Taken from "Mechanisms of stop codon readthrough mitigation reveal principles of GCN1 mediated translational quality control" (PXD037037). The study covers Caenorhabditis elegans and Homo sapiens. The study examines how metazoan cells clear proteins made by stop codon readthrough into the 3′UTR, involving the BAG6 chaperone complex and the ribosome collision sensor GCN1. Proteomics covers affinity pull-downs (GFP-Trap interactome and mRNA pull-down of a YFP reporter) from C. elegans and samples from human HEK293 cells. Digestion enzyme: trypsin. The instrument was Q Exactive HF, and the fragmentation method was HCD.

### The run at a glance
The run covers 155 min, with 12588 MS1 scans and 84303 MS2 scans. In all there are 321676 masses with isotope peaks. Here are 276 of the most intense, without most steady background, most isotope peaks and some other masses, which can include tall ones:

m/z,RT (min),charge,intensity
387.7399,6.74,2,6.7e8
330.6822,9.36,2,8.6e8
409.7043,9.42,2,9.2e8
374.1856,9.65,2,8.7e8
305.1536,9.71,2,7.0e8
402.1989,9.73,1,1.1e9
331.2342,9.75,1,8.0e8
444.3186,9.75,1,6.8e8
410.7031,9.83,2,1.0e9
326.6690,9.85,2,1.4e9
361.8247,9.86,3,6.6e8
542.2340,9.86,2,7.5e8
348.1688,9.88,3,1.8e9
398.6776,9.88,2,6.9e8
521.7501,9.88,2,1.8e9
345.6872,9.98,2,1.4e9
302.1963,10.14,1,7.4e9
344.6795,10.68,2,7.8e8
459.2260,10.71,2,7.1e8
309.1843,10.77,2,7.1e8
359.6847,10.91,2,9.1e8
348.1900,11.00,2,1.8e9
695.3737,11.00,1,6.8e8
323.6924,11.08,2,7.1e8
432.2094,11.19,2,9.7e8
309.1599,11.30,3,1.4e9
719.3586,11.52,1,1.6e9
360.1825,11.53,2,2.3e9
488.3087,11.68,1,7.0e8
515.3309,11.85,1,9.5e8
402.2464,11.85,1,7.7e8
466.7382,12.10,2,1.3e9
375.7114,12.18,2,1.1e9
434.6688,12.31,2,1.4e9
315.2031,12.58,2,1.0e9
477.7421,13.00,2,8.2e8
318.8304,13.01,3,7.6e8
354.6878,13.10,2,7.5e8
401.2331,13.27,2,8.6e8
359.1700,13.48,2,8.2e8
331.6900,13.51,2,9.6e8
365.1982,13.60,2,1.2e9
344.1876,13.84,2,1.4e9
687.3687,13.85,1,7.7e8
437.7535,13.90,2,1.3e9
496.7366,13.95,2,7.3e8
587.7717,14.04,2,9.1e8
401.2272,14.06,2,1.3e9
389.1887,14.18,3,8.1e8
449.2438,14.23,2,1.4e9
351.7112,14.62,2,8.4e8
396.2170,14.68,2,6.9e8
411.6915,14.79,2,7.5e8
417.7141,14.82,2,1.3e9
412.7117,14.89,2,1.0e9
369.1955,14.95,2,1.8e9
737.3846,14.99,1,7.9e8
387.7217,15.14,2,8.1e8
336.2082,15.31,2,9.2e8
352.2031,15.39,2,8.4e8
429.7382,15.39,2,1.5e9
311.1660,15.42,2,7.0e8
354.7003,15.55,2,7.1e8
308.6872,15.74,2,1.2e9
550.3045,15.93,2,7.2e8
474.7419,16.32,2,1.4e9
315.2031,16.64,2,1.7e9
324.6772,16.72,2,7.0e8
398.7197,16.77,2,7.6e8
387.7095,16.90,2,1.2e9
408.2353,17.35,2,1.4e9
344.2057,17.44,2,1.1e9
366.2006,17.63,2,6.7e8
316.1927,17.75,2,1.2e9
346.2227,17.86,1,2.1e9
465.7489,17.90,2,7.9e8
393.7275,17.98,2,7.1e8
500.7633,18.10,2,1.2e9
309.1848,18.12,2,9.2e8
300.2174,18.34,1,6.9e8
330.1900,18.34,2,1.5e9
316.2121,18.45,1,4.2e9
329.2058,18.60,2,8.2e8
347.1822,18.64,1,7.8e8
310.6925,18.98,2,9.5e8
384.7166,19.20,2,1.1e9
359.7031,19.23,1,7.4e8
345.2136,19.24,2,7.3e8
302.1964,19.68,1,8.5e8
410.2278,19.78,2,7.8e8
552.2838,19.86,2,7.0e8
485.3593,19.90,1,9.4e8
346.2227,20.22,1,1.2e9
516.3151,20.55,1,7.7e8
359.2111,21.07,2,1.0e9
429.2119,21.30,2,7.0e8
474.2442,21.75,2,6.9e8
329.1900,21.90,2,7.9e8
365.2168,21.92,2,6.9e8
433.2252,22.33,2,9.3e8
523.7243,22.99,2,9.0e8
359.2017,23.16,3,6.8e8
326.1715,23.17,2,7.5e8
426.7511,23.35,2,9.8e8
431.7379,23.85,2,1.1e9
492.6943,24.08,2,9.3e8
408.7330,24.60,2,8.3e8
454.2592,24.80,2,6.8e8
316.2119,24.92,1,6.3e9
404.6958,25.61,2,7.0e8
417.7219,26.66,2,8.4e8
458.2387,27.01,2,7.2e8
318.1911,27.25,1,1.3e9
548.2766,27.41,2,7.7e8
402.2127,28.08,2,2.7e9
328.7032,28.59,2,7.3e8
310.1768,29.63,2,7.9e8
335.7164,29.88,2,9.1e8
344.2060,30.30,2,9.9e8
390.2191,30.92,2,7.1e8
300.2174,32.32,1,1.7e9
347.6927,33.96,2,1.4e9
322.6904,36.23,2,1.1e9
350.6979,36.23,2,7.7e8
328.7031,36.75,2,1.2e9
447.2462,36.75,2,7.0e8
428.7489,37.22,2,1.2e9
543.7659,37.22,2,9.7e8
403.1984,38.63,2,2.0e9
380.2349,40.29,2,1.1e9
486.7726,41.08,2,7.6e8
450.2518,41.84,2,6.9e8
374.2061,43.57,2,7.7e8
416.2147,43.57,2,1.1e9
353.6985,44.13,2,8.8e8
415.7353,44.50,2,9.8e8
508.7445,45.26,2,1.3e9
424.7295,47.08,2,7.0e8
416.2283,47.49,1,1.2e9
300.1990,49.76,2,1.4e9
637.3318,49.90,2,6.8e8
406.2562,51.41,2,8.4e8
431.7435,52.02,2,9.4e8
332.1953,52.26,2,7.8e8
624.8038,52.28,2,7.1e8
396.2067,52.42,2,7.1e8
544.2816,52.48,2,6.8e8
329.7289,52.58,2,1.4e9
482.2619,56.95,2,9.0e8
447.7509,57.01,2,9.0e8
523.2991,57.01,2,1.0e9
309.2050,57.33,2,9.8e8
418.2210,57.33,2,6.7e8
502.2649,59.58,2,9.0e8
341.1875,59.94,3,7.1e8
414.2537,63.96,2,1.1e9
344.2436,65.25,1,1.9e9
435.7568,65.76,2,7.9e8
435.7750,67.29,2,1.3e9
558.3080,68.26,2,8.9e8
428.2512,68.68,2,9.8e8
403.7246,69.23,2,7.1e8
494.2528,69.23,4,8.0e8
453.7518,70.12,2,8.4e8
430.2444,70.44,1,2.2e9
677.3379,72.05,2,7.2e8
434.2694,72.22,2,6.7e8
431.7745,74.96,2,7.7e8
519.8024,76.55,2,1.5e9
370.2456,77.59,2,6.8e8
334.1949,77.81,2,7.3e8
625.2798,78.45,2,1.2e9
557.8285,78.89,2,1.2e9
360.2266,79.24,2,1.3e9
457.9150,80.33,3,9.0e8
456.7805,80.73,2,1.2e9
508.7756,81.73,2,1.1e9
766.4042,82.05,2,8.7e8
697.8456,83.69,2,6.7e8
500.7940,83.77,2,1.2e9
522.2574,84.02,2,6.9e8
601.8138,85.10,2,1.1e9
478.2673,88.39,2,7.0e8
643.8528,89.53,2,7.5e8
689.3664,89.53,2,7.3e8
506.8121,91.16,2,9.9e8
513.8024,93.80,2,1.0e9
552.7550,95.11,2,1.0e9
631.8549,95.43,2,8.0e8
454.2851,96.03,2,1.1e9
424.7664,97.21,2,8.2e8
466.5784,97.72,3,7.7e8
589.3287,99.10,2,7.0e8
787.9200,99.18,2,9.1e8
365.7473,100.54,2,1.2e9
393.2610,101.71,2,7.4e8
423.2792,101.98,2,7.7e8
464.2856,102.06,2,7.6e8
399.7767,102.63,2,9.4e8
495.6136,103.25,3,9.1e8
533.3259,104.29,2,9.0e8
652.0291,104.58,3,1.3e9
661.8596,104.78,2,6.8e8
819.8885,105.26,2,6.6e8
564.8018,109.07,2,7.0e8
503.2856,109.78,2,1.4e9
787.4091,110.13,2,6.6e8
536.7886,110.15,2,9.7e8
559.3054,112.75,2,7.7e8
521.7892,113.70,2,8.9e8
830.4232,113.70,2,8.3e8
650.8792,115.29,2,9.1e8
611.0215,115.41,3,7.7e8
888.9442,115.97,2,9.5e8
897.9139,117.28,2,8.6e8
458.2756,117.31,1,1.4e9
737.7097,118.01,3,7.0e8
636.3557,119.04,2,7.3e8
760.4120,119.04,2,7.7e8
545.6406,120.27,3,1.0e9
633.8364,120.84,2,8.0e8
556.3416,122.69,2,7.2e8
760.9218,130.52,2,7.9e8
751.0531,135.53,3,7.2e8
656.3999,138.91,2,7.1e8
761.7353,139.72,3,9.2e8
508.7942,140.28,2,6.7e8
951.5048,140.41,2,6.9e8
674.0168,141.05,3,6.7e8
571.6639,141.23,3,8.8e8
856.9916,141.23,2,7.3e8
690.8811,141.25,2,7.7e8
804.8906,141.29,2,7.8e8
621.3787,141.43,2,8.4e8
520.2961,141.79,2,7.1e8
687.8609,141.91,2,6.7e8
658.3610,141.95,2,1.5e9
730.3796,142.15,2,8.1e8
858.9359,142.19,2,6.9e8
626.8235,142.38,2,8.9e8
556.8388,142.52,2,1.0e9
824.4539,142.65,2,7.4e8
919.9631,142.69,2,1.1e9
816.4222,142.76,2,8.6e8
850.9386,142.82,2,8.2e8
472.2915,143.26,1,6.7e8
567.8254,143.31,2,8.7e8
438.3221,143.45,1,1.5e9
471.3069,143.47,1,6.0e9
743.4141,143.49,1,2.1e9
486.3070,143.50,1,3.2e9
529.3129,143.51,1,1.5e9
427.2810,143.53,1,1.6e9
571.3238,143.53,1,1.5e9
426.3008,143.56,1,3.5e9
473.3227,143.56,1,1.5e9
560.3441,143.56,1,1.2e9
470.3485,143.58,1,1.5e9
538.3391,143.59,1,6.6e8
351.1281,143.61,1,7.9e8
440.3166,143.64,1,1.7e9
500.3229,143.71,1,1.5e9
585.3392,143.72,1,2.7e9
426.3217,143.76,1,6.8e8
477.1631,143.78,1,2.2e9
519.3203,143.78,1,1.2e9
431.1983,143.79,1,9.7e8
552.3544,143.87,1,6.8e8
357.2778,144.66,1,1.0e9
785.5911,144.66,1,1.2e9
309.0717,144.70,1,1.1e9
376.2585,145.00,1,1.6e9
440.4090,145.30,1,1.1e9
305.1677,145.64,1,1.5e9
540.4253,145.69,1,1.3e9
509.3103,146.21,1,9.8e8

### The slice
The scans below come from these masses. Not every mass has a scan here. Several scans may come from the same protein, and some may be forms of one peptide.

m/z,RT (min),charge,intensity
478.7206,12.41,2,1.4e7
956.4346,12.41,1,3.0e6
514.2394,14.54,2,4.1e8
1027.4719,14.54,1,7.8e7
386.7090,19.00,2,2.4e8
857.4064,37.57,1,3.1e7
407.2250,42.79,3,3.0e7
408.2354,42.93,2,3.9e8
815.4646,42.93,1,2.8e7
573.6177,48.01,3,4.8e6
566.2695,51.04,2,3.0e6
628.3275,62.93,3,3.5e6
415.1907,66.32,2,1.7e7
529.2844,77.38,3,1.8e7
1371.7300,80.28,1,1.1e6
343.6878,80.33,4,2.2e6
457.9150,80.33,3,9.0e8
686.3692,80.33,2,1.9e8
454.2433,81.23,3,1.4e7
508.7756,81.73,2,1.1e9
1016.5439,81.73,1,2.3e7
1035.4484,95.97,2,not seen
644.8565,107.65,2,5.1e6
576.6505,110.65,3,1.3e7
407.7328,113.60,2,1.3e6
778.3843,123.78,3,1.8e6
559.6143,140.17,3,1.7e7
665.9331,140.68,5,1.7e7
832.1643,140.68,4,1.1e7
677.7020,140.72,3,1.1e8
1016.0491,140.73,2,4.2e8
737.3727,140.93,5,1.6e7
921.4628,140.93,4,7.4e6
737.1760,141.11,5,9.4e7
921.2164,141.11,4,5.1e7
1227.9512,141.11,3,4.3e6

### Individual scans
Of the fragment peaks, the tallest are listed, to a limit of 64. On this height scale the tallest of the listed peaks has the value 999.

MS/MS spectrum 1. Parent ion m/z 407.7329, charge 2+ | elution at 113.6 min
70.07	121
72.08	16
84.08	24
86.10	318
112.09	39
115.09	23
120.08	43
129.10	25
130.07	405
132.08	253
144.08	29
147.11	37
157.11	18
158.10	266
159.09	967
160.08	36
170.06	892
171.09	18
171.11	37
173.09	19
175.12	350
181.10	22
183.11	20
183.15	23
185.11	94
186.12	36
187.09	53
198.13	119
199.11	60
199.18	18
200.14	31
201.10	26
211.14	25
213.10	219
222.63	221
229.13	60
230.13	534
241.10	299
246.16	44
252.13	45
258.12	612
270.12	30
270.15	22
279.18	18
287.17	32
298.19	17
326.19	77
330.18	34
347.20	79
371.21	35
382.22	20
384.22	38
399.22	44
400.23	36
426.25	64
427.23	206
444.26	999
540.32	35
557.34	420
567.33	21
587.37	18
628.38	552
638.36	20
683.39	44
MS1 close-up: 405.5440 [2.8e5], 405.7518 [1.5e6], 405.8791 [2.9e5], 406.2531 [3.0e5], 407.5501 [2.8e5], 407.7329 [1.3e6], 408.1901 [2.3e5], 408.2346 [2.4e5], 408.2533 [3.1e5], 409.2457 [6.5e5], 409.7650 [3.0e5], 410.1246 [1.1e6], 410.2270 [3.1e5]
Potential peptides:
1. WALPTAR, probability 0.99
Marked peaks: y1 at 175.12; y2 at 246.16; y3 at 347.20; y4 at 444.26; y4++ at 222.63; y5 at 557.34; y5++ at 279.18; y6 at 628.38; b2 at 258.12; b3 at 371.21; y1-H2O at 157.11; y2-NH3 at 229.13; y3-NH3 at 330.18; y4-H2O at 426.25; y4-NH3 at 427.23; y5-NH3 at 540.32; a2 at 230.13; precursor-NH3++ at 399.22; internal PT-CO at 171.11; internal TA at 173.09; internal PT-H2O at 181.10; internal LP-CO at 183.15; internal PT at 199.11; internal LP at 211.14; internal PTA-H2O at 252.13; internal PTA at 270.15; Imm-P at 70.07; Imm-L/I at 86.10; Imm-R-NH3 at 112.09; Imm-W at 159.09

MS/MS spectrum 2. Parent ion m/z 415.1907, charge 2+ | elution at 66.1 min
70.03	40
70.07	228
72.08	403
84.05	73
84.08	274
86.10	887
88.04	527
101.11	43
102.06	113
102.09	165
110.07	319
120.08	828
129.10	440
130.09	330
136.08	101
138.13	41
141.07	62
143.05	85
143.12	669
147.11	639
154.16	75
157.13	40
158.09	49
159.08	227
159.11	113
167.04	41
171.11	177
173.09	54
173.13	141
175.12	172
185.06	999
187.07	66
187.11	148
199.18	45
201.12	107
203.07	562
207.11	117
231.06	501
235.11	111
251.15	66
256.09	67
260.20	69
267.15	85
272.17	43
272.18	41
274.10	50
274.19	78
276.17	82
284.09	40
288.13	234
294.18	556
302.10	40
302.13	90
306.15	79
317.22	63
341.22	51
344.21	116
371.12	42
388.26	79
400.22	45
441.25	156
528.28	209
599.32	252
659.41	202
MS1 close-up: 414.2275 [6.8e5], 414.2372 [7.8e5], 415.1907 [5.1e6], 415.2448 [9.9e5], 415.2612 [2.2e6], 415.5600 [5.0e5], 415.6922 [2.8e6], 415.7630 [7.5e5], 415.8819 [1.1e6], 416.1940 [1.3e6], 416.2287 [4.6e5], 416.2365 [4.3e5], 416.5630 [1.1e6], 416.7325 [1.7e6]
Potential peptides:
1. DDASFFK, probability 0.99
Marked peaks: y1 at 147.11; y2 at 294.18; y3 at 441.25; y4 at 528.28; y5 at 599.32; b2 at 231.06; b3 at 302.10; y1-H2O at 129.10; y1-NH3 at 130.09; y2-H2O at 276.17; b3-H2O at 284.09; b4-H2O at 371.12; a1 at 88.04; a2 at 203.07; a3 at 274.10; internal ASF-H2O at 288.13; internal ASF at 306.15; Imm-K-NH3 at 84.08; Imm-K at 101.11; Imm-F at 120.08

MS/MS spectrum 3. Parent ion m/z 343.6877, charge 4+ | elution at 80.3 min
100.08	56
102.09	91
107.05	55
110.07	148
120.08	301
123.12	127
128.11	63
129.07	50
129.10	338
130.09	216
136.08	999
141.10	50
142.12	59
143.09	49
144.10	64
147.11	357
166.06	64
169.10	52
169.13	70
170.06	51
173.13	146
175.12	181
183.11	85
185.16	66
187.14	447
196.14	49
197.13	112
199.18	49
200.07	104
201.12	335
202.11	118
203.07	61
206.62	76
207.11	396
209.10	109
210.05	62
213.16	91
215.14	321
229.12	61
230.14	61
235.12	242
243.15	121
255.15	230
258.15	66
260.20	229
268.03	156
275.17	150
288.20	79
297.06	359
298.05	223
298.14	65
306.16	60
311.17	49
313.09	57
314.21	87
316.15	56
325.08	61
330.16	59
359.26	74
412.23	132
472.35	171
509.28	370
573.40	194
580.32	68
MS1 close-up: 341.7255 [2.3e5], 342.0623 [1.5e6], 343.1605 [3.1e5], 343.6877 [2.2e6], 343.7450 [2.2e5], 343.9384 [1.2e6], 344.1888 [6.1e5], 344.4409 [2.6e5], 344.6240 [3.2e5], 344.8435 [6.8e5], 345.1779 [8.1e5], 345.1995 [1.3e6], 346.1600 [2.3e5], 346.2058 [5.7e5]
Potential peptides:
1. VTLDSLYAPHAGK, probability 0.99
Marked peaks: y1 at 147.11; y3 at 275.17; y4 at 412.23; y4++ at 206.62; y5 at 509.28; y5++ at 255.15; y6 at 580.32; b2 at 201.12; b3 at 314.21; y1-H2O at 129.10; y1-NH3 at 130.09; y3-NH3 at 258.15; b2-H2O at 183.11; a2 at 173.13; internal LDS-H2O at 298.14; internal APH at 306.16; internal LDS at 316.15; internal TLD at 330.16; Imm-H at 110.07; Imm-Y at 136.08

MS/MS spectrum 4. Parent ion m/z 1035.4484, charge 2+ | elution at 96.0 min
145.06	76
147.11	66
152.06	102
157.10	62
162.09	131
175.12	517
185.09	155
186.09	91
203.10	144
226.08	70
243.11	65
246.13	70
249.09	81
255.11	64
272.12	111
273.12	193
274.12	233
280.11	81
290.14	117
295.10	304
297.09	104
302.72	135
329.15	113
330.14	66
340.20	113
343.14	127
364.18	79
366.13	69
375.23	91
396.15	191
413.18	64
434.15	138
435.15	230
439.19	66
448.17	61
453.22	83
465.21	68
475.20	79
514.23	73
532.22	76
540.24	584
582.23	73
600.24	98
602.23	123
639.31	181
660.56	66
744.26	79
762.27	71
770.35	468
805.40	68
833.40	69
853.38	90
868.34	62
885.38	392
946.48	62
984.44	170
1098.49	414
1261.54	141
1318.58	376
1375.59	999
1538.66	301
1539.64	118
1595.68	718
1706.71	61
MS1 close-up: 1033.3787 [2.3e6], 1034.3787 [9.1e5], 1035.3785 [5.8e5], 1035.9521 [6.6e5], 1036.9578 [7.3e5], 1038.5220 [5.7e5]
Potential peptides:
1. TTSGQGYGGYNVDMVSYDR, probability 0.99
Marked peaks: y1 at 175.12; y2 at 290.14; y4 at 540.24; y5 at 639.31; y6 at 770.35; y7 at 885.38; y8 at 984.44; y9 at 1098.49; y10 at 1261.54; y11 at 1318.58; y12 at 1375.59; y13 at 1538.66; y14 at 1595.68; b2 at 203.10; y2-NH3 at 273.12; y15-NH3 at 1706.71; y15-H2O++ at 853.38; b2-H2O at 185.09; b3-H2O at 272.12; b4-H2O at 329.15; b6-H2O at 514.23; internal SG at 145.06; internal GQ at 186.09; internal GQG at 243.11; internal SGQG at 330.14; internal SYD at 366.13

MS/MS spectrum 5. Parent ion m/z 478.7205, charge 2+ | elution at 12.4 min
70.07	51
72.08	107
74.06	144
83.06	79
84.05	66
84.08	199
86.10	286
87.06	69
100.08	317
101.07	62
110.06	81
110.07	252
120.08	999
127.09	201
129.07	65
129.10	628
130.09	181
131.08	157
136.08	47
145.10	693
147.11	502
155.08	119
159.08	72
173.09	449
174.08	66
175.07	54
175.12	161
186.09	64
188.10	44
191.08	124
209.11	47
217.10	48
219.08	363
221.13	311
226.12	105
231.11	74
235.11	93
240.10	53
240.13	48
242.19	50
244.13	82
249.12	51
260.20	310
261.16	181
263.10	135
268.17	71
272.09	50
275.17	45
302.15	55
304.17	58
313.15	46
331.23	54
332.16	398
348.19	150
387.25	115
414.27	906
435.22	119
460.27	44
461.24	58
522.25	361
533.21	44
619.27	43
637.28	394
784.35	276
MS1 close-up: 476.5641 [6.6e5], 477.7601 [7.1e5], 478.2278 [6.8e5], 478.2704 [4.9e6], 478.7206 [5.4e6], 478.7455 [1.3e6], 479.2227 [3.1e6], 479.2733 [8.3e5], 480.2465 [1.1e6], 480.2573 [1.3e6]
Potential peptides:
1. ATFDSSSNK, probability 0.99
Marked peaks: y1 at 147.11; y2 at 261.16; y3 at 348.19; y4 at 435.22; y5 at 522.25; y6 at 637.28; y7 at 784.35; b2 at 173.09; y1-H2O at 129.10; y1-NH3 at 130.09; y2-NH3 at 244.13; y4-H2O++ at 209.11; y6-H2O at 619.27; b2-H2O at 155.08; b3-H2O at 302.15; a2 at 145.10; internal SS at 175.07; internal TF-CO at 221.13; internal TF-H2O at 231.11; internal FD-CO at 235.11; internal TF at 249.12; internal FD at 263.10; Imm-T at 74.06; Imm-K-NH3 at 84.08; Imm-N at 87.06; Imm-F at 120.08

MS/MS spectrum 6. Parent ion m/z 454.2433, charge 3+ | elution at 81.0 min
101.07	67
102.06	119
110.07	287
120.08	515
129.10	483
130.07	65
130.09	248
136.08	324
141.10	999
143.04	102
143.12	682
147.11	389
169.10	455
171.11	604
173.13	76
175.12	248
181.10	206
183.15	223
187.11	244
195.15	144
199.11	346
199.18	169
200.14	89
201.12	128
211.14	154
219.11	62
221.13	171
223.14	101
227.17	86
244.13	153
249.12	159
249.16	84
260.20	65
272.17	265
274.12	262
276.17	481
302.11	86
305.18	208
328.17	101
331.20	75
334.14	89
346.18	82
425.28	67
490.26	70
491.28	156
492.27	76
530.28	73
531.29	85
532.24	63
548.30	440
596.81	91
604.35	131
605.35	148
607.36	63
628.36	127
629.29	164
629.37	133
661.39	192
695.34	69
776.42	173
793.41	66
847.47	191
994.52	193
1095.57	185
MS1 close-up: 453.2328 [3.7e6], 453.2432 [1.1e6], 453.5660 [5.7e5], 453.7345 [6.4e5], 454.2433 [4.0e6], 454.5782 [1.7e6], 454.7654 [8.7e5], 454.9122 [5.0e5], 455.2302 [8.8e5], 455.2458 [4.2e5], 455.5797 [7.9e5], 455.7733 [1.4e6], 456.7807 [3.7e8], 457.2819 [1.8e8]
Potential peptides:
1. APPTFADLGK[+58.0055]SAK, probability 0.75
Marked peaks: y1 at 147.11; y3 at 305.18; y4 at 491.28; y5 at 548.30; y6 at 661.39; y6++ at 331.20; y7 at 776.42; y9 at 994.52; y10 at 1095.57; y11++ at 596.81; b2 at 169.10; y1-H2O at 129.10; y1-NH3 at 130.09; y2-H2O at 200.14; y2-NH3 at 201.12; a2 at 141.10; internal PTF-H2O at 328.17; internal FAD at 334.14; internal PTF at 346.18; internal PTFAD at 532.24; internal PPTFAD at 629.29; Imm-F at 120.08

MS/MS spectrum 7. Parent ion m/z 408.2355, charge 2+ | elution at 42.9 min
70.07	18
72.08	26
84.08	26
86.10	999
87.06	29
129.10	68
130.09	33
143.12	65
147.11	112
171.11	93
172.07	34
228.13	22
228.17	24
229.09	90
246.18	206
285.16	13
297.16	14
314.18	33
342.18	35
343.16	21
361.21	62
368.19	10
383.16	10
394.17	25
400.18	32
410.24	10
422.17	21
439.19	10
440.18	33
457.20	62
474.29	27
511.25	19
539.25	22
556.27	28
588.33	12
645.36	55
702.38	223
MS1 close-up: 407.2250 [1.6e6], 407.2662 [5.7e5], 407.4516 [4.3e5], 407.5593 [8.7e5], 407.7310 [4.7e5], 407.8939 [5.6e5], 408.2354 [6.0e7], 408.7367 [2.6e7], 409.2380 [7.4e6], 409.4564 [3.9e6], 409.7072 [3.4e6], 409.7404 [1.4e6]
Potential peptides:
1. LGGNLDVK, probability 0.99
Marked peaks: y1 at 147.11; y2 at 246.18; y3 at 361.21; y4 at 474.29; y5 at 588.33; y6 at 645.36; y7 at 702.38; b2 at 171.11; b3 at 228.13; b4 at 342.18; y1-H2O at 129.10; y1-NH3 at 130.09; y2-H2O at 228.17; a2 at 143.12; a4 at 314.18; internal GN at 172.07; internal GGN at 229.09; internal GNL at 285.16; internal NLD at 343.16; internal GNLD at 400.18; Imm-V at 72.08; Imm-K-NH3 at 84.08; Imm-L/I at 86.10; Imm-N at 87.06

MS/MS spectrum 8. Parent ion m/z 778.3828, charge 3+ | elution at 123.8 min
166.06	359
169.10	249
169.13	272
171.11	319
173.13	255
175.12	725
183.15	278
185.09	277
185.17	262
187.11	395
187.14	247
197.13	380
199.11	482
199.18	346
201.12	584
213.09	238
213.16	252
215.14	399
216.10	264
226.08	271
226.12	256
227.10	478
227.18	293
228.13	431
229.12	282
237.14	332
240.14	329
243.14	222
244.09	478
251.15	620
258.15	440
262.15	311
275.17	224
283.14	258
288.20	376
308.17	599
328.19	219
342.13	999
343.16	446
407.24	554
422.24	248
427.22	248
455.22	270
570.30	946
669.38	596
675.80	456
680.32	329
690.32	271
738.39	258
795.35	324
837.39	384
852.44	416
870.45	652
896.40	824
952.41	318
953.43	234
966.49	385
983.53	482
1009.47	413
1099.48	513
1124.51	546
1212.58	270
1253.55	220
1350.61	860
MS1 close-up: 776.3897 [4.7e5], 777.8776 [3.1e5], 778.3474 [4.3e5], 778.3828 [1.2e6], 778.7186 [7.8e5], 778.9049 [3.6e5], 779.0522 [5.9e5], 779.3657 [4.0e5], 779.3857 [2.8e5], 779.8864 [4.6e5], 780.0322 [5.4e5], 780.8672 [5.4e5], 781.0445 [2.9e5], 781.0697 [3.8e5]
Potential peptides:
1. VHAVYVSNLPEDITDEEFQK, probability 0.99
Marked peaks: y2 at 275.17; y3 at 422.24; y5 at 680.32; y6 at 795.35; y7 at 896.40; y9 at 1124.51; y10 at 1253.55; y11 at 1350.61; y11++ at 675.80; b2 at 237.14; b3 at 308.17; b4 at 407.24; b5 at 570.30; b6 at 669.38; b8 at 870.45; b9 at 983.53; y2-NH3 at 258.15; b7-H2O at 738.39; b8-H2O at 852.44; b8-NH3++ at 427.22; b9-NH3 at 966.49; internal VS-H2O at 169.10; internal AV at 171.11; internal VS at 187.11; internal IT-CO at 187.14; internal IT-H2O at 197.13; internal PE-CO at 199.11; internal DI-CO at 201.12; internal IT at 215.14; internal PE at 227.10; internal NL at 228.13; internal DI at 229.12; internal PED at 342.13

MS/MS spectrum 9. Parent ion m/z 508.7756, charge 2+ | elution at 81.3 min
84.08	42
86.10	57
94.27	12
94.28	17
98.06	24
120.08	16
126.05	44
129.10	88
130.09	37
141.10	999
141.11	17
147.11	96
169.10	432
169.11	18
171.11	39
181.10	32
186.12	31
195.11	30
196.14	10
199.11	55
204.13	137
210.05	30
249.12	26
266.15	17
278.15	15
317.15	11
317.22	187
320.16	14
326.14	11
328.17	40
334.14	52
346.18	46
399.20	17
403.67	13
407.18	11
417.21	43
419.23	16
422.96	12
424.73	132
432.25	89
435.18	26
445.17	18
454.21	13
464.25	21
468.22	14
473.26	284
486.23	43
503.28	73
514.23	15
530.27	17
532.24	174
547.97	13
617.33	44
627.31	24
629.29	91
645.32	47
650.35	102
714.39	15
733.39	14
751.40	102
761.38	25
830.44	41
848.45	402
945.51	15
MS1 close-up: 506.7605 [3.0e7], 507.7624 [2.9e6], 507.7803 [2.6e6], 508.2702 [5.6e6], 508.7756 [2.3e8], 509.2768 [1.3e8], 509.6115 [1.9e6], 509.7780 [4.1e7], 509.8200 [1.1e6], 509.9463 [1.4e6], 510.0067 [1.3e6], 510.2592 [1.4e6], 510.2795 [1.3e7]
Potential peptides:
1. APPTFADLGK, probability 0.99
Marked peaks: y1 at 147.11; y2 at 204.13; y3 at 317.22; y4 at 432.25; y5 at 503.28; y6 at 650.35; y7 at 751.40; y8 at 848.45; y8++ at 424.73; y9 at 945.51; y9++ at 473.26; b2 at 169.10; b3 at 266.15; y1-H2O at 129.10; y1-NH3 at 130.09; y2-H2O at 186.12; y7-H2O at 733.39; y8-H2O at 830.44; y9-H2O++ at 464.25; a2 at 141.10; internal LG at 171.11; internal PT-H2O at 181.10; internal PP at 195.11; internal PT at 199.11; internal TF at 249.12; internal TFA at 320.16; internal PTF-H2O at 328.17; internal FAD at 334.14; internal PTF at 346.18; internal PTFA at 417.21; internal PTFAD at 532.24; internal PPTFAD at 629.29; internal PTFADL at 645.32; Imm-K-NH3 at 84.08; Imm-L/I at 86.10; Imm-F at 120.08

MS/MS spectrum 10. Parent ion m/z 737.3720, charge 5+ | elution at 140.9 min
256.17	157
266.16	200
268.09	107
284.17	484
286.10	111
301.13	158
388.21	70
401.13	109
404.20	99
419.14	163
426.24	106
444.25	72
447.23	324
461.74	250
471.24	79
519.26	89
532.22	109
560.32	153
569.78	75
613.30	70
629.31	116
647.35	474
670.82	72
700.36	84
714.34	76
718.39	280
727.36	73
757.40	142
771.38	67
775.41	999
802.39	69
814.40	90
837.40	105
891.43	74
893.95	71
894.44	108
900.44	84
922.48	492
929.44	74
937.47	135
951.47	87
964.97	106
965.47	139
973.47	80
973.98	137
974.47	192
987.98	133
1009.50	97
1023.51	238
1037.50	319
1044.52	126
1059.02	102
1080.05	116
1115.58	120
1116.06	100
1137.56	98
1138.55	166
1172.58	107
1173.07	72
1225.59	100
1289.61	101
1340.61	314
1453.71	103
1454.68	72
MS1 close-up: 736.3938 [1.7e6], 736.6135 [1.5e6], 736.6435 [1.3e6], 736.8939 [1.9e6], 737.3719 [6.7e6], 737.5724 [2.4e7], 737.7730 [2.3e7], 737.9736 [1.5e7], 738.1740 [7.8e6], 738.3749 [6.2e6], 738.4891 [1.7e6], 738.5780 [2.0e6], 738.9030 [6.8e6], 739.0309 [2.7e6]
Potential peptides:
1. LAATSLAFGHSTPQYTLHSFVIN[+0.9840]STDFGASLYHK, probability 0.90
Marked peaks: y2 at 284.17; y3 at 447.23; y4 at 560.32; y5 at 647.35; y6 at 718.39; y7 at 775.41; y7++ at 388.21; y8 at 922.48; y8++ at 461.74; y9 at 1037.50; y9++ at 519.26; y10 at 1138.55; y10++ at 569.78; y11 at 1225.59; y11++ at 613.30; y12 at 1340.61; y12++ at 670.82; y13 at 1453.71; y13++ at 727.36; y16++ at 893.95; b3 at 256.17; b5 at 444.25; b21++ at 1115.58; y2-H2O at 266.16; y7-H2O at 757.40; b5-H2O at 426.24; internal YH at 301.13; internal N[+0.9840]STD at 419.14; internal HSFV at 471.24

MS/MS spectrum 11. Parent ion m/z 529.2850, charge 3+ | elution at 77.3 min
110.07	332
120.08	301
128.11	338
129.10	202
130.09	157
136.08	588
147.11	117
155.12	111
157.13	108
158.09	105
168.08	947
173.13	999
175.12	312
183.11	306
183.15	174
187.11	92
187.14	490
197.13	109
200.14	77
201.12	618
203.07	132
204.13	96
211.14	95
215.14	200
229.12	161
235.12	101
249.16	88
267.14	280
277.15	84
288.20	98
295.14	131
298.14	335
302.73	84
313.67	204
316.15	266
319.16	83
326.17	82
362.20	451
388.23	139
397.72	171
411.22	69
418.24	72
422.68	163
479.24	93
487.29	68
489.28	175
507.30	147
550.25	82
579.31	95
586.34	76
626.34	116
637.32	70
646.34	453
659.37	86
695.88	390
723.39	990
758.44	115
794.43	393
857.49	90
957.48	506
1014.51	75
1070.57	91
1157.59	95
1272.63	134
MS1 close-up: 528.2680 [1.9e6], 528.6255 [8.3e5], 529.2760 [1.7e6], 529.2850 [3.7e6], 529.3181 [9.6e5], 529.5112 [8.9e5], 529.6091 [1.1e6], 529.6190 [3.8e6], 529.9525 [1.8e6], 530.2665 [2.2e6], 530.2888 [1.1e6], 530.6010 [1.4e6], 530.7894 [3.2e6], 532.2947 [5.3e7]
Compared with scan 3, this peptide measures about 214.11 Da heavier. The peaks in common include scan 3's b2. Shifted by that mass, divided by the ion's charge: that scan's y3 to 489.28 (y4 here), y4 to 626.34 (y5 here), y4++ to 313.67 (y5++ here), y5 to 723.39 (y6 here), y5++ to 362.20 (y6++ here).
Potential peptides:
1. VTLDSLYAPHAGK[+58.0055]R, probability 0.75
Marked peaks: y1 at 175.12; y3 at 418.24; y4 at 489.28; y5 at 626.34; y5++ at 313.67; y6 at 723.39; y6++ at 362.20; y7 at 794.43; y7++ at 397.72; y8 at 957.48; y8++ at 479.24; y9 at 1070.57; y10 at 1157.59; y10++ at 579.31; y11 at 1272.63; b2 at 201.12; y1-NH3 at 158.09; b2-H2O at 183.11; b4-H2O at 411.22; a2 at 173.13; internal TL-CO at 187.14; internal TL-H2O at 197.13; internal DS at 203.07; internal TL at 215.14; internal LD at 229.12; internal PH at 235.12; internal LY at 277.15; internal LDS-H2O at 298.14; internal LDS at 316.15; Imm-H at 110.07; Imm-Y at 136.08

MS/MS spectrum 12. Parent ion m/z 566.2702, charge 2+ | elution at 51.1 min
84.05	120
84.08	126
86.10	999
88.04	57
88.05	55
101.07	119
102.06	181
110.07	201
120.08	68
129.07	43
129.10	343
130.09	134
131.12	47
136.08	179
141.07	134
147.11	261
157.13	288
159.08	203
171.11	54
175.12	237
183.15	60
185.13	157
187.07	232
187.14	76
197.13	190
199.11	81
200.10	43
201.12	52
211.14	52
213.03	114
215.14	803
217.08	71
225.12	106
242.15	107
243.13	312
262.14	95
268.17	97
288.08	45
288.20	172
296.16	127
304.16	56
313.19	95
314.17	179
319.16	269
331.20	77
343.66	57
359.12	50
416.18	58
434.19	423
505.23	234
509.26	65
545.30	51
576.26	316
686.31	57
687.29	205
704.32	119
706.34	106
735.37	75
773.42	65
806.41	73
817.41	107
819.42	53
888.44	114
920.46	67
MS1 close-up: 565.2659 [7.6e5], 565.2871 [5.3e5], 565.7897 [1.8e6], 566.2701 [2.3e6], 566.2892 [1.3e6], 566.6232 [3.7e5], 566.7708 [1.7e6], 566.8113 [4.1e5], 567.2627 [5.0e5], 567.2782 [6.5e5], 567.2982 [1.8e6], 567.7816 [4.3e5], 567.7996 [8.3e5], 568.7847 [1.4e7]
Potential peptides:
1. DNENEELLR, probability 0.90
Marked peaks: y1 at 175.12; y2 at 288.20; y6 at 773.42; b3 at 359.12; a1 at 88.04; Imm-E-H2O at 84.05; Imm-L/I at 86.10; Imm-E at 102.06

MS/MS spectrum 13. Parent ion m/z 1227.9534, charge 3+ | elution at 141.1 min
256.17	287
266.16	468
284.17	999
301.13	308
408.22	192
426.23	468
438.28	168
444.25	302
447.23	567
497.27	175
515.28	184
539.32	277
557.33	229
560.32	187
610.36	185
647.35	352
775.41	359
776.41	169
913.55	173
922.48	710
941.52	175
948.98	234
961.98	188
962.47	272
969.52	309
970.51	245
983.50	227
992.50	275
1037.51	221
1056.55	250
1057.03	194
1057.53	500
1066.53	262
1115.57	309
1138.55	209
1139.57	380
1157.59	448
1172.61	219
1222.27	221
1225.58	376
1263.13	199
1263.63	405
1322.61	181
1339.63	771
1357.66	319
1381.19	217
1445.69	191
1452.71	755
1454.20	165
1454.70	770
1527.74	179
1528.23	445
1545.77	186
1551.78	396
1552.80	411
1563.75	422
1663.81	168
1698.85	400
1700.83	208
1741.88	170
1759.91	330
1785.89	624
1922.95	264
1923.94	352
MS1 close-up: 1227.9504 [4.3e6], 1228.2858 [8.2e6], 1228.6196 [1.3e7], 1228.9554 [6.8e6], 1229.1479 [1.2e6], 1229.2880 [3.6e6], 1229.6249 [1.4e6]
Against scan 10, this peptide measures about 0.99 Da lighter. Shared peaks include scan 10's y3, y4, y5, y7, y8, y9, y10 and y11. Moved by the same mass: that scan's y12 to 1339.63, y13 to 1452.71.
Potential peptides:
1. LAATSLAFGHSTPQYTLHSFVINSTDFGASLYHK, probability 0.99
Marked peaks: y2 at 284.17; y3 at 447.23; y4 at 560.32; y5 at 647.35; y7 at 775.41; y8 at 922.48; y9 at 1037.51; y10 at 1138.55; y11 at 1225.58; y12 at 1339.63; y13 at 1452.71; y14 at 1551.78; y15 at 1698.85; y16 at 1785.89; y17 at 1922.95; y17++ at 961.98; y22++ at 1263.13; y27++ at 1527.74; b3 at 256.17; b5 at 444.25; b6 at 557.33; b10 at 969.52; b11 at 1056.55; b12 at 1157.59; b15 at 1545.77; b17 at 1759.91; b18++ at 948.98; b19++ at 992.50; b21++ at 1115.57; y2-H2O at 266.16; y12-NH3 at 1322.61; b5-H2O at 426.23; b6-H2O at 539.32; b7-H2O at 610.36; b17-H2O at 1741.88; b19-H2O++ at 983.50; b20-H2O++ at 1057.03; b20-NH3++ at 1057.53; a10 at 941.52; precursor-NH3+++ at 1222.27; internal YH at 301.13; y17++ isotope at 962.47; y22++ isotope at 1263.63; y27++ isotope at 1528.23; y14 isotope at 1552.80

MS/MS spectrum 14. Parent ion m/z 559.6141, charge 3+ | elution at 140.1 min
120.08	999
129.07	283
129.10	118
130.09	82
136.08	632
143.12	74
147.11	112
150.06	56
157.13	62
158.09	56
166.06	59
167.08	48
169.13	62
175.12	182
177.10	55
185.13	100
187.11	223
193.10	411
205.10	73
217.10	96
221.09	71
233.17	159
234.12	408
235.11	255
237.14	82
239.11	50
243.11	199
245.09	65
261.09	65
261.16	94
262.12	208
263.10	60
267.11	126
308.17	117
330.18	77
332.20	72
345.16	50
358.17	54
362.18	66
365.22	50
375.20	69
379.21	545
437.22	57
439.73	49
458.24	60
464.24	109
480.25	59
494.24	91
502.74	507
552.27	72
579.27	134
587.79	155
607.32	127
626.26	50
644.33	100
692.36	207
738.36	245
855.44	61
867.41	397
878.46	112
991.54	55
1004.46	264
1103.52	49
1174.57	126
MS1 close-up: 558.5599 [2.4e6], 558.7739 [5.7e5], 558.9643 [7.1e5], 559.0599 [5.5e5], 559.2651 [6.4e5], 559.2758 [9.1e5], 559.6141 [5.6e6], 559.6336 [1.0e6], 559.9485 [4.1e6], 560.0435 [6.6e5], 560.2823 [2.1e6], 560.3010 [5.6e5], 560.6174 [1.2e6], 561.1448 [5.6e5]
Potential peptides:
1. GYNFGFLK[+58.0055]IDSTTR, probability 0.75
Marked peaks: y1 at 175.12; y5 at 579.27; y6 at 692.36; y7 at 878.46; y7++ at 439.73; y8 at 991.54; b2 at 221.09; y1-NH3 at 158.09; a2 at 193.10; Imm-F at 120.08; Imm-Y at 136.08

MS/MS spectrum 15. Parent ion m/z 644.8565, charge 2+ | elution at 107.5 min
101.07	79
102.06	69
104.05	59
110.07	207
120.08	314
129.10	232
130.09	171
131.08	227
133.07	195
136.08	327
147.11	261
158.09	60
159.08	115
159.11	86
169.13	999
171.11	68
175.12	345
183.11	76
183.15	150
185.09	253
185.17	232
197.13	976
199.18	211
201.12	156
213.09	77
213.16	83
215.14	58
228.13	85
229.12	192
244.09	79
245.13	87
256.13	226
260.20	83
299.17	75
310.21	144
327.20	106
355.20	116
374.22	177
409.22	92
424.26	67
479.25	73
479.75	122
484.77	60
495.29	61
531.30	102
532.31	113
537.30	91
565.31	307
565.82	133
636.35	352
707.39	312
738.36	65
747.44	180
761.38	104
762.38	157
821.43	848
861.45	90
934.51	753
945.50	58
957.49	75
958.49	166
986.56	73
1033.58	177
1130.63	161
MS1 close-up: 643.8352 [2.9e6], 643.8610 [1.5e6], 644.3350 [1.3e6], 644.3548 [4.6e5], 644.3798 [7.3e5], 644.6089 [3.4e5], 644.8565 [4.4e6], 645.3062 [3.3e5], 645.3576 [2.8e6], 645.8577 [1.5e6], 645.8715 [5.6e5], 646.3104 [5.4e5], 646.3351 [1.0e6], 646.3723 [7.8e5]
Potential peptides:
1. SAPVINAAGVFSR, probability 0.99
Marked peaks: y1 at 175.12; y3 at 409.22; y5 at 565.31; y6 at 636.35; y7 at 707.39; y8 at 821.43; y9 at 934.51; y10 at 1033.58; y11 at 1130.63; y11++ at 565.82; b2 at 159.08; b3 at 256.13; b4 at 355.20; y1-NH3 at 158.09; a2 at 131.08; a3 at 228.13; a4 at 327.20; internal PVI at 310.21; internal PVIN at 424.26; internal PVINA at 495.29; Imm-F at 120.08

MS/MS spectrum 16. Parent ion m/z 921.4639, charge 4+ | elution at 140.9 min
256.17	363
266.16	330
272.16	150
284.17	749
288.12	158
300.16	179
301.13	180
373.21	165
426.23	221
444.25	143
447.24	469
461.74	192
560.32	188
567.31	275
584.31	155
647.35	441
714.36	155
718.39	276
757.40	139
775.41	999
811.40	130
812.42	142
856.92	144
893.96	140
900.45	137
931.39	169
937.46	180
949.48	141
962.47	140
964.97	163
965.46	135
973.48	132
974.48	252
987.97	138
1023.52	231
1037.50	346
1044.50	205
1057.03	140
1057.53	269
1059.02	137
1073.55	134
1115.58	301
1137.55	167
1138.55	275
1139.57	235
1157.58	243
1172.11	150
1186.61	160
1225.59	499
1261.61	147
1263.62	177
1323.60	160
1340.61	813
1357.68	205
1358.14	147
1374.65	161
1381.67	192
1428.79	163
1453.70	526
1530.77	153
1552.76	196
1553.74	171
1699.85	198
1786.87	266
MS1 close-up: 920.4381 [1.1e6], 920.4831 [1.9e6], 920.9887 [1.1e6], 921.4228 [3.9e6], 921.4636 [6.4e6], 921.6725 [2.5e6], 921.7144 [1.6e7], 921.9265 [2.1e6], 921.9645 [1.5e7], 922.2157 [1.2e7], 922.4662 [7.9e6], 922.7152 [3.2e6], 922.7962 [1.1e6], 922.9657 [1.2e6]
Same neutral mass as scan 10, at another charge and at about the same time. The peaks in common include that scan's y6, y7, y8++, y9, y10, y11, y12 and y13.
Potential peptides:
1. LAATSLAFGHSTPQYTLHSFVIN[+0.9840]STDFGASLYHK, probability 0.99
Marked peaks: y2 at 284.17; y3 at 447.24; y4 at 560.32; y5 at 647.35; y6 at 718.39; y7 at 775.41; y8++ at 461.74; y9 at 1037.50; y10 at 1138.55; y11 at 1225.59; y12 at 1340.61; y13 at 1453.70; y14 at 1552.76; y15 at 1699.85; y16 at 1786.87; y17++ at 962.47; y22++ at 1263.62; y24++ at 1357.68; b3 at 256.17; b5 at 444.25; b12 at 1157.58; b21++ at 1115.58; b22++ at 1172.11; y2-H2O at 266.16; y7-H2O at 757.40; y12-NH3 at 1323.60; b5-H2O at 426.23; b20-H2O++ at 1057.03; b20-NH3++ at 1057.53; b30-NH3++ at 1553.74; internal SLA at 272.16; internal ATSL at 373.21

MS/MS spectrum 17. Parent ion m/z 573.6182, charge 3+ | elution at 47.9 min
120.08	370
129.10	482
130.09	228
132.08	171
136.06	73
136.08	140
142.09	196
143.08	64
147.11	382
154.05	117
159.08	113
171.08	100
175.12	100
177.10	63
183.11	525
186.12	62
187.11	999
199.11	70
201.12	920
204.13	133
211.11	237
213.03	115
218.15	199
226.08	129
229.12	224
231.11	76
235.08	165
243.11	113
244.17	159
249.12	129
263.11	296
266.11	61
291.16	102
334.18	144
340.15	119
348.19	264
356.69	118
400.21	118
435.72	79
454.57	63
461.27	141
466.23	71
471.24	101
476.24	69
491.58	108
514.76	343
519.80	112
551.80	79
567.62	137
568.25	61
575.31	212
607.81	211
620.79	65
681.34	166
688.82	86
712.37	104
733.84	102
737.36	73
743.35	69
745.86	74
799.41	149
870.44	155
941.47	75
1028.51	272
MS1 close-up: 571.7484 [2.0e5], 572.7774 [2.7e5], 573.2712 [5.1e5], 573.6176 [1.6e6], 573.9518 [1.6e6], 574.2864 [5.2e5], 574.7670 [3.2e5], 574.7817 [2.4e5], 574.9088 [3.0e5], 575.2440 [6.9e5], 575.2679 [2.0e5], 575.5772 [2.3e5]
Potential peptides:
1. EVEFK[+58.0055]SAASHNIGSGK, probability 0.75
Marked peaks: y1 at 147.11; y2 at 204.13; y3 at 291.16; y4 at 348.19; y5 at 461.27; y6 at 575.31; y7 at 712.37; y7++ at 356.69; y8 at 799.41; y8++ at 400.21; y9 at 870.44; y9++ at 435.72; y10 at 941.47; y10++ at 471.24; y11 at 1028.51; y11++ at 514.76; y12++ at 607.81; y13++ at 681.34; y13+++ at 454.57; y14++ at 745.86; b2 at 229.12; y1-H2O at 129.10; y1-NH3 at 130.09; y2-H2O at 186.12; y2-NH3 at 187.11; y14-NH3++ at 737.36; b2-H2O at 211.11; b3-H2O at 340.15; b11-H2O++ at 620.79; a2 at 201.12; precursor-H2O+++ at 567.62; internal AA at 143.08; internal SA at 159.08; internal FK[+58.0055] at 334.18; Imm-F at 120.08

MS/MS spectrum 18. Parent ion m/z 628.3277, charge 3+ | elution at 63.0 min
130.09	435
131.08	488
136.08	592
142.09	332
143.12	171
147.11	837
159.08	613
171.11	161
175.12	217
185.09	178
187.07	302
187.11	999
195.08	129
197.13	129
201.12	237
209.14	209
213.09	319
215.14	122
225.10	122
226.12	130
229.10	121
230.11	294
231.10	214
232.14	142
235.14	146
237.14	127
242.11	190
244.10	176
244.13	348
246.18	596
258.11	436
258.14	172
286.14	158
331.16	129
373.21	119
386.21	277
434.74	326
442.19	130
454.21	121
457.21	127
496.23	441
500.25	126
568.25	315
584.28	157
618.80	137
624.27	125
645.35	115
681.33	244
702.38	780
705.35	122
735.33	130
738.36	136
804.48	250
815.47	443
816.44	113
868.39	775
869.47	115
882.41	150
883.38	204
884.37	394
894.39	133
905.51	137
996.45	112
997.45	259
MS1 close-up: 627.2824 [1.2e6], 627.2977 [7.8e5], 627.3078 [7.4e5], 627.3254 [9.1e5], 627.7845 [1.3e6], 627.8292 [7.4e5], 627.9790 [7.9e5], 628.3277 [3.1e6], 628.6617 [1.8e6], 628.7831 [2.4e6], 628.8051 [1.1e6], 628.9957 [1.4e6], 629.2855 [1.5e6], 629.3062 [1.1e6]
Against scan 7, this peptide measures about 1067.50 Da heavier. Recurring here: scan 7's y1, y2, y6 and y7.
Potential peptides:
1. SAASHNIGSGK[+58.0055]LGGNLDVK, probability 0.75
Marked peaks: y1 at 147.11; y2 at 246.18; y6 at 645.35; y7 at 702.38; y8 at 815.47; b2 at 159.08; b3 at 230.11; b5 at 454.21; b6 at 568.25; b7 at 681.33; b8 at 738.36; b10 at 882.41; b15++ at 705.35; y1-NH3 at 130.09; a2 at 131.08; internal IGS at 258.14; internal SGK[+58.0055] at 331.16

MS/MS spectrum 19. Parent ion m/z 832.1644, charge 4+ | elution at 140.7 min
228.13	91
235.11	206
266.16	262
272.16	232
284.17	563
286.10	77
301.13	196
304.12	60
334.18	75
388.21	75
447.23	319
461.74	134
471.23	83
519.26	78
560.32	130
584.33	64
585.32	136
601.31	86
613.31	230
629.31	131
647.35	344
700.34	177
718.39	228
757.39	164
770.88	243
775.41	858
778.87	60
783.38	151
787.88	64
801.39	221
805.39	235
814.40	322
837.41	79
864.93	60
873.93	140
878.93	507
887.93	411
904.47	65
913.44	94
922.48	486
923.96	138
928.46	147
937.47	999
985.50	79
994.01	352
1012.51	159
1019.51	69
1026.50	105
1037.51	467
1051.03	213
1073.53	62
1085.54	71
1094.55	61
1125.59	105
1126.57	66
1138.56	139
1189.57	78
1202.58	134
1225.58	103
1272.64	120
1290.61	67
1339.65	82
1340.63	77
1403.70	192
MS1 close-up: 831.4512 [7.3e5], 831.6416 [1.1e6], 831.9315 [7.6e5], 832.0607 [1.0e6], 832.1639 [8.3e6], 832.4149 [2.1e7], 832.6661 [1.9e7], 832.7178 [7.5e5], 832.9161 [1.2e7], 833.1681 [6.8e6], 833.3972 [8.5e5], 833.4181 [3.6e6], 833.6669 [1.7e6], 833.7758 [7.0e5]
Against scan 13, this peptide measures about 356.21 Da lighter. Shared peaks include scan 13's y3, y4, y5, y7, y8, y9, y10 and y11. Shifted by that mass: that scan's b10 to 613.31 (b6 here), b11 to 700.34 (b7 here), b12 to 801.39 (b8 here), b15 to 1189.57 (b11 here), b17 to 1403.70 (b13 here).
Potential peptides:
1. SLAFGHSTPQYTLHSFVINSTDFGASLYHK, probability 0.99
Marked peaks: y2 at 284.17; y3 at 447.23; y4 at 560.32; y5 at 647.35; y6 at 718.39; y7 at 775.41; y7++ at 388.21; y8 at 922.48; y8++ at 461.74; y9 at 1037.51; y9++ at 519.26; y10 at 1138.56; y11 at 1225.58; b3 at 272.16; b6 at 613.31; b7 at 700.34; b8 at 801.39; b10 at 1026.50; b11 at 1189.57; b12 at 1290.61; b13 at 1403.70; b14++ at 770.88; b15++ at 814.40; b16++ at 887.93; b17++ at 937.47; b18++ at 994.01; b19++ at 1051.03; b20++ at 1094.55; b22++ at 1202.58; y2-H2O at 266.16; y8-H2O at 904.47; b8-H2O at 783.38; b15-H2O++ at 805.39; b16-H2O++ at 878.93; b17-H2O++ at 928.46; b18-NH3++ at 985.50; b20-H2O++ at 1085.54; a6 at 585.32; internal IN at 228.13; internal SF at 235.11; internal STD-H2O at 286.10; internal YH at 301.13; internal STD at 304.12; internal SFV at 334.18; internal HSFV at 471.23

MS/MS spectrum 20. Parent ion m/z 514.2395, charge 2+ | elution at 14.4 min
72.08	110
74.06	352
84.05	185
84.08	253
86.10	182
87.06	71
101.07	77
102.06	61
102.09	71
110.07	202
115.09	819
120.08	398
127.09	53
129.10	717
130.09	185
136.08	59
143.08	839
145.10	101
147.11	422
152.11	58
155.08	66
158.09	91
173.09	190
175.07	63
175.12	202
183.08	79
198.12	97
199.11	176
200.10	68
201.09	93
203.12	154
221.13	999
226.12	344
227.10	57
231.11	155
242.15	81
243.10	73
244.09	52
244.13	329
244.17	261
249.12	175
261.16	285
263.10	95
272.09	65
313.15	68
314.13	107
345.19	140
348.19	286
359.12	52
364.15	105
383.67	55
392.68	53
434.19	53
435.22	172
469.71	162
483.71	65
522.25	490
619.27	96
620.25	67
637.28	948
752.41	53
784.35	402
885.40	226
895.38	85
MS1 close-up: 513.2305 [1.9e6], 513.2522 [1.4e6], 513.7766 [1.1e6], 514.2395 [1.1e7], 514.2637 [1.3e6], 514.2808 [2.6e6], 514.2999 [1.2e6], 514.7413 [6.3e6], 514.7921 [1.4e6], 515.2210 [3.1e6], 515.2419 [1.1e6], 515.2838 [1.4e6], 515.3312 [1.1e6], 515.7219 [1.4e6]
Relative to scan 5, this peptide measures about 71.04 Da heavier. The peaks in common include that scan's y1, y2, y3, y4, y5, y6 and y7. Moved by the same mass: that scan's b2 to 244.13 (b3 here).
Potential peptides:
1. AATFDSSSNK, probability 0.99
Marked peaks: y1 at 147.11; y2 at 261.16; y3 at 348.19; y4 at 435.22; y5 at 522.25; y6 at 637.28; y7 at 784.35; y7++ at 392.68; y8 at 885.40; b2 at 143.08; b3 at 244.13; y1-H2O at 129.10; y1-NH3 at 130.09; y6-H2O at 619.27; y6-NH3 at 620.25; y7-H2O++ at 383.67; y8-H2O++ at 434.19; y9-H2O++ at 469.71; b3-H2O at 226.12; a2 at 115.09; internal AT-CO at 145.10; internal AT-H2O at 155.08; internal AT at 173.09; internal SS at 175.07; internal TF-CO at 221.13; internal TF-H2O at 231.11; internal TF at 249.12; internal FD at 263.10; internal TFD at 364.15; Imm-T at 74.06; Imm-K-NH3 at 84.08; Imm-N at 87.06; Imm-F at 120.08

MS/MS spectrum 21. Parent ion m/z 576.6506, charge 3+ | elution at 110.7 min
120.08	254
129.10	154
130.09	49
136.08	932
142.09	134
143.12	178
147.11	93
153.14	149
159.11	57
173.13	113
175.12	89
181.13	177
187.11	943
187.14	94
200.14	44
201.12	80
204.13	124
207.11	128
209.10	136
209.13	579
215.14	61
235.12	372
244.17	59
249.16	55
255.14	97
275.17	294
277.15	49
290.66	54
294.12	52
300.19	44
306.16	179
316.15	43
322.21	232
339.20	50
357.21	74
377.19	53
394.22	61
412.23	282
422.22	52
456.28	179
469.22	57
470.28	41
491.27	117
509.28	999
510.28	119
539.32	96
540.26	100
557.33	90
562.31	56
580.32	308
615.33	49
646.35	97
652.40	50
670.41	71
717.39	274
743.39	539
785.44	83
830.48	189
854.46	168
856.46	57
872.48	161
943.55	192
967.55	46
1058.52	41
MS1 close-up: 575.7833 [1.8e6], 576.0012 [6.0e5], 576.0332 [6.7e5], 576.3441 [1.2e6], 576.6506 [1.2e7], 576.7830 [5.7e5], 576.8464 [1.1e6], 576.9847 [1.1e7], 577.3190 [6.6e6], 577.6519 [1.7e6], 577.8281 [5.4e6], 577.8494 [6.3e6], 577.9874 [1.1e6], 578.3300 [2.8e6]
Relative to scan 3, this peptide measures about 356.21 Da heavier. The peaks in common include that scan's y1, y3, y4, y5, y5++ and y6. Shifted by that mass: that scan's b2 to 557.33 (b5 here), b3 to 670.41 (b6 here).
Potential peptides:
1. GLK[+58.0055]VTLDSLYAPHAGK, probability 0.70
Marked peaks: y1 at 147.11; y2 at 204.13; y3 at 275.17; y4 at 412.23; y5 at 509.28; y5++ at 255.14; y6 at 580.32; y6++ at 290.66; y7 at 743.39; y10 at 1058.52; b3 at 357.21; b4 at 456.28; b5 at 557.33; b6 at 670.41; b7 at 785.44; b8 at 872.48; y1-H2O at 129.10; y1-NH3 at 130.09; y2-NH3 at 187.11; y4-H2O at 394.22; b3-H2O at 339.20; b5-H2O at 539.32; b6-H2O at 652.40; b8-H2O at 854.46; b9-H2O at 967.55; a2 at 143.12; internal VT-CO at 173.13; internal TL-CO at 187.14; internal VT at 201.12; internal HA at 209.10; internal TL at 215.14; internal PH at 235.12; internal LY-CO at 249.16; internal LY at 277.15; internal LK[+58.0055] at 300.19; internal APH at 306.16; internal LDS at 316.15; internal APHA at 377.19; internal YAPH at 469.22; Imm-Y at 136.08

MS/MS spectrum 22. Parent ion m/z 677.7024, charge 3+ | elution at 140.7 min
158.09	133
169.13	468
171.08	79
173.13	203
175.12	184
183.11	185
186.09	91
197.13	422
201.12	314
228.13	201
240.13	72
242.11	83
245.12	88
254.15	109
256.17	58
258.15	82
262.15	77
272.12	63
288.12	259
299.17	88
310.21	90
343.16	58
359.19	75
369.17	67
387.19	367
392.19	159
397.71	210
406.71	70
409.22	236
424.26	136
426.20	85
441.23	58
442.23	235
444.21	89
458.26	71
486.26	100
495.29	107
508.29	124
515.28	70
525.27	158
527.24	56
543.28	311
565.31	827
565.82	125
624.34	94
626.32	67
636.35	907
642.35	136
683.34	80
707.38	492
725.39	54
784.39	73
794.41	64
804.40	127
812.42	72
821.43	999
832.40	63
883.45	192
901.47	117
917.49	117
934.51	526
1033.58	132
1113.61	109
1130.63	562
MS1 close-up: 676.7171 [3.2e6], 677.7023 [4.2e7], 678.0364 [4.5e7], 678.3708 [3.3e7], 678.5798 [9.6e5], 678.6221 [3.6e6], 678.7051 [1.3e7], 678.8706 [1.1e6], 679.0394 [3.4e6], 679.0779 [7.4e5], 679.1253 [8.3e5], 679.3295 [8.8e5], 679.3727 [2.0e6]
Against scan 15, this peptide measures about 742.39 Da heavier. The peaks in common include that scan's y5, y6, y7, y8, y9, y10, y11 and y11++. Moved by the same mass: scan 15's b2 to 901.47 (b10 here).
Potential peptides:
1. VTADVGVTSAPVINAAGVFSR, probability 0.99
Marked peaks: y1 at 175.12; y2 at 262.15; y3 at 409.22; y4 at 508.29; y5 at 565.31; y6 at 636.35; y7 at 707.38; y8 at 821.43; y9 at 934.51; y10 at 1033.58; y11 at 1130.63; y11++ at 565.82; b2 at 201.12; b4 at 387.19; b5 at 486.26; b6 at 543.28; b7 at 642.35; b10 at 901.47; y1-NH3 at 158.09; y2-NH3 at 245.12; y3-NH3 at 392.19; y8-NH3 at 804.40; y9-NH3 at 917.49; y11-NH3 at 1113.61; b2-H2O at 183.11; b3-H2O at 254.15; b4-H2O at 369.17; b6-H2O at 525.27; b7-H2O at 624.34; b8-H2O at 725.39; b9-H2O at 812.42; b10-H2O at 883.45; a2 at 173.13; a4 at 359.19; a5 at 458.26; a6 at 515.28; internal PV-CO at 169.13; internal NA at 186.09; internal PV at 197.13; internal IN at 228.13; internal GVT-H2O at 240.13; internal VGV at 256.17; internal GVT at 258.15; internal DVG at 272.12; internal TAD at 288.12; internal INA at 299.17; internal PVI at 310.21; internal ADVG at 343.16; internal PVINA at 495.29

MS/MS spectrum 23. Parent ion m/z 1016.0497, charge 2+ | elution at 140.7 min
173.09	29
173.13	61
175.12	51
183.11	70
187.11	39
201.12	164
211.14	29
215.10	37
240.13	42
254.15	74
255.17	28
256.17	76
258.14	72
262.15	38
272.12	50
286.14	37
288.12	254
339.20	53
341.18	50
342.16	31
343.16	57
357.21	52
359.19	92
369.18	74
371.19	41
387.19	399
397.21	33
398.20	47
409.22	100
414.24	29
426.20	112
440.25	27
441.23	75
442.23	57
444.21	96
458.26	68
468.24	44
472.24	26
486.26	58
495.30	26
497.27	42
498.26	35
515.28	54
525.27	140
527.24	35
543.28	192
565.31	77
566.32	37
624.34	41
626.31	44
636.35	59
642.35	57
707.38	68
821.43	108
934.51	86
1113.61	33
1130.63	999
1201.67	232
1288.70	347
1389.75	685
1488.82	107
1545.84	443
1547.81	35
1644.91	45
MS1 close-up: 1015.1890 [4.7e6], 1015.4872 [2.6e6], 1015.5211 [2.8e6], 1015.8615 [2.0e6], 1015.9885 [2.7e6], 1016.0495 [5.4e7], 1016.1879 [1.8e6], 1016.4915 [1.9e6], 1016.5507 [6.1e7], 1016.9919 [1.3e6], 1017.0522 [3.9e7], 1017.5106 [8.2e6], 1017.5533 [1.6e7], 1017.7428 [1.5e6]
Same neutral mass as scan 22, at another charge and at about the same time. The peaks in common include that scan's y2, y3, y5, y6, y7, y8, y9 and y11.
Potential peptides:
1. VTADVGVTSAPVINAAGVFSR, probability 0.99
Marked peaks: y1 at 175.12; y2 at 262.15; y3 at 409.22; y5 at 565.31; y6 at 636.35; y7 at 707.38; y8 at 821.43; y9 at 934.51; y11 at 1130.63; y12 at 1201.67; y13 at 1288.70; y14 at 1389.75; y15 at 1488.82; y16 at 1545.84; y17 at 1644.91; b2 at 201.12; b4 at 387.19; b5 at 486.26; b6 at 543.28; b7 at 642.35; y11-NH3 at 1113.61; b2-H2O at 183.11; b3-H2O at 254.15; b4-H2O at 369.18; b5-H2O at 468.24; b6-H2O at 525.27; b7-H2O at 624.34; a2 at 173.13; a4 at 359.19; a5 at 458.26; a6 at 515.28; internal TA at 173.09; internal DV-CO at 187.11; internal DV at 215.10; internal GVT-H2O at 240.13; internal VGV at 256.17; internal GVT at 258.14; internal DVG at 272.12; internal ADV at 286.14; internal TAD at 288.12; internal ADVG at 343.16; internal VGVT at 357.21; internal DVGV at 371.19

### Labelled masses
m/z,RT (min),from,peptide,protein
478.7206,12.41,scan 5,ATFDSSSNK,vdac-1
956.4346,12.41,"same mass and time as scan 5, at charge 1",ATFDSSSNK,vdac-1
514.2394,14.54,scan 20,AATFDSSSNK,vdac-1
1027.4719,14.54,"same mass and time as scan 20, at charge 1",AATFDSSSNK,vdac-1
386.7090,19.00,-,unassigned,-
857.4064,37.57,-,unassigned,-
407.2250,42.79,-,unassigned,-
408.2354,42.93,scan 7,LGGNLDVK,vdac-1
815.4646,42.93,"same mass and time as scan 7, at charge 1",LGGNLDVK,vdac-1
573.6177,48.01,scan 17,EVEFK[+58.0055]SAASHNIGSGK (uncertain),"vdac-1, if the peptide is right"
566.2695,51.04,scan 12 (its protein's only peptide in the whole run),DNENEELLR,chil-18 (rests on one peptide)
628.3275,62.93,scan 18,SAASHNIGSGK[+58.0055]LGGNLDVK (uncertain),"vdac-1, if the peptide is right"
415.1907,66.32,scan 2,DDASFFK,Fibrinogen C-terminal domain-containing protein (Q9XXE9)
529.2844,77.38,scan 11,VTLDSLYAPHAGK[+58.0055]R (uncertain),"vdac-1, if the peptide is right"
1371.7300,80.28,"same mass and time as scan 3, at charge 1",VTLDSLYAPHAGK,vdac-1
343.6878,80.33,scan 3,VTLDSLYAPHAGK,vdac-1
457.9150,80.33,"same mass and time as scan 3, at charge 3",VTLDSLYAPHAGK,vdac-1
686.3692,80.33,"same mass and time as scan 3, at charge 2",VTLDSLYAPHAGK,vdac-1
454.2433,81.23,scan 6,APPTFADLGK[+58.0055]SAK (uncertain),"vdac-1, if the peptide is right"
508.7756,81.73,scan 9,APPTFADLGK,vdac-1
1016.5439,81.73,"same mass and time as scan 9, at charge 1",APPTFADLGK,vdac-1
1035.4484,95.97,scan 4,TTSGQGYGGYNVDMVSYDR,Fibrinogen C-terminal domain-containing protein (Q9XXE9)
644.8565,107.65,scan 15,SAPVINAAGVFSR,vdac-1
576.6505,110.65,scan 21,GLK[+58.0055]VTLDSLYAPHAGK (uncertain),"vdac-1, if the peptide is right"
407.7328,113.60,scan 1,WALPTAR,vdac-1
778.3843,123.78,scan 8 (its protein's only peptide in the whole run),VHAVYVSNLPEDITDEEFQK,cus-2 (rests on one peptide)
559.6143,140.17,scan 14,GYNFGFLK[+58.0055]IDSTTR (uncertain),"vdac-1, if the peptide is right"
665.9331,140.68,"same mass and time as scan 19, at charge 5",SLAFGHSTPQYTLHSFVINSTDFGASLYHK,vdac-1
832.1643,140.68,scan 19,SLAFGHSTPQYTLHSFVINSTDFGASLYHK,vdac-1
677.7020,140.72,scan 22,VTADVGVTSAPVINAAGVFSR,vdac-1
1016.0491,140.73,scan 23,VTADVGVTSAPVINAAGVFSR,vdac-1
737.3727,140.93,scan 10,LAATSLAFGHSTPQYTLHSFVIN[+0.9840]STDFGASLYHK,vdac-1
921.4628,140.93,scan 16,LAATSLAFGHSTPQYTLHSFVIN[+0.9840]STDFGASLYHK,vdac-1
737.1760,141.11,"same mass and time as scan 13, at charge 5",LAATSLAFGHSTPQYTLHSFVINSTDFGASLYHK,vdac-1
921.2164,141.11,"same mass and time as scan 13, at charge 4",LAATSLAFGHSTPQYTLHSFVINSTDFGASLYHK,vdac-1
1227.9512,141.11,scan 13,LAATSLAFGHSTPQYTLHSFVINSTDFGASLYHK,vdac-1

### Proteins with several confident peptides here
- Scans 1, 3, 5, 7, 9, 10, 13, 15, 16, 19, 20, 22 and 23: 10 peptides of Probable voltage-dependent anion-selective channel (vdac-1, Q21752). These scans cover residues 2-11, 55-62, 98-110, 119-146 and 154-197 of its 283 residues. Scans 6, 11, 14, 17, 18 and 21 may belong here too.
- Scans 2 and 4: 2 peptides of Fibrinogen C-terminal domain-containing protein (CELE_Y43C5A.2, Q9XXE9). These scans cover residues 18-24 and 412-430 of its 452 residues.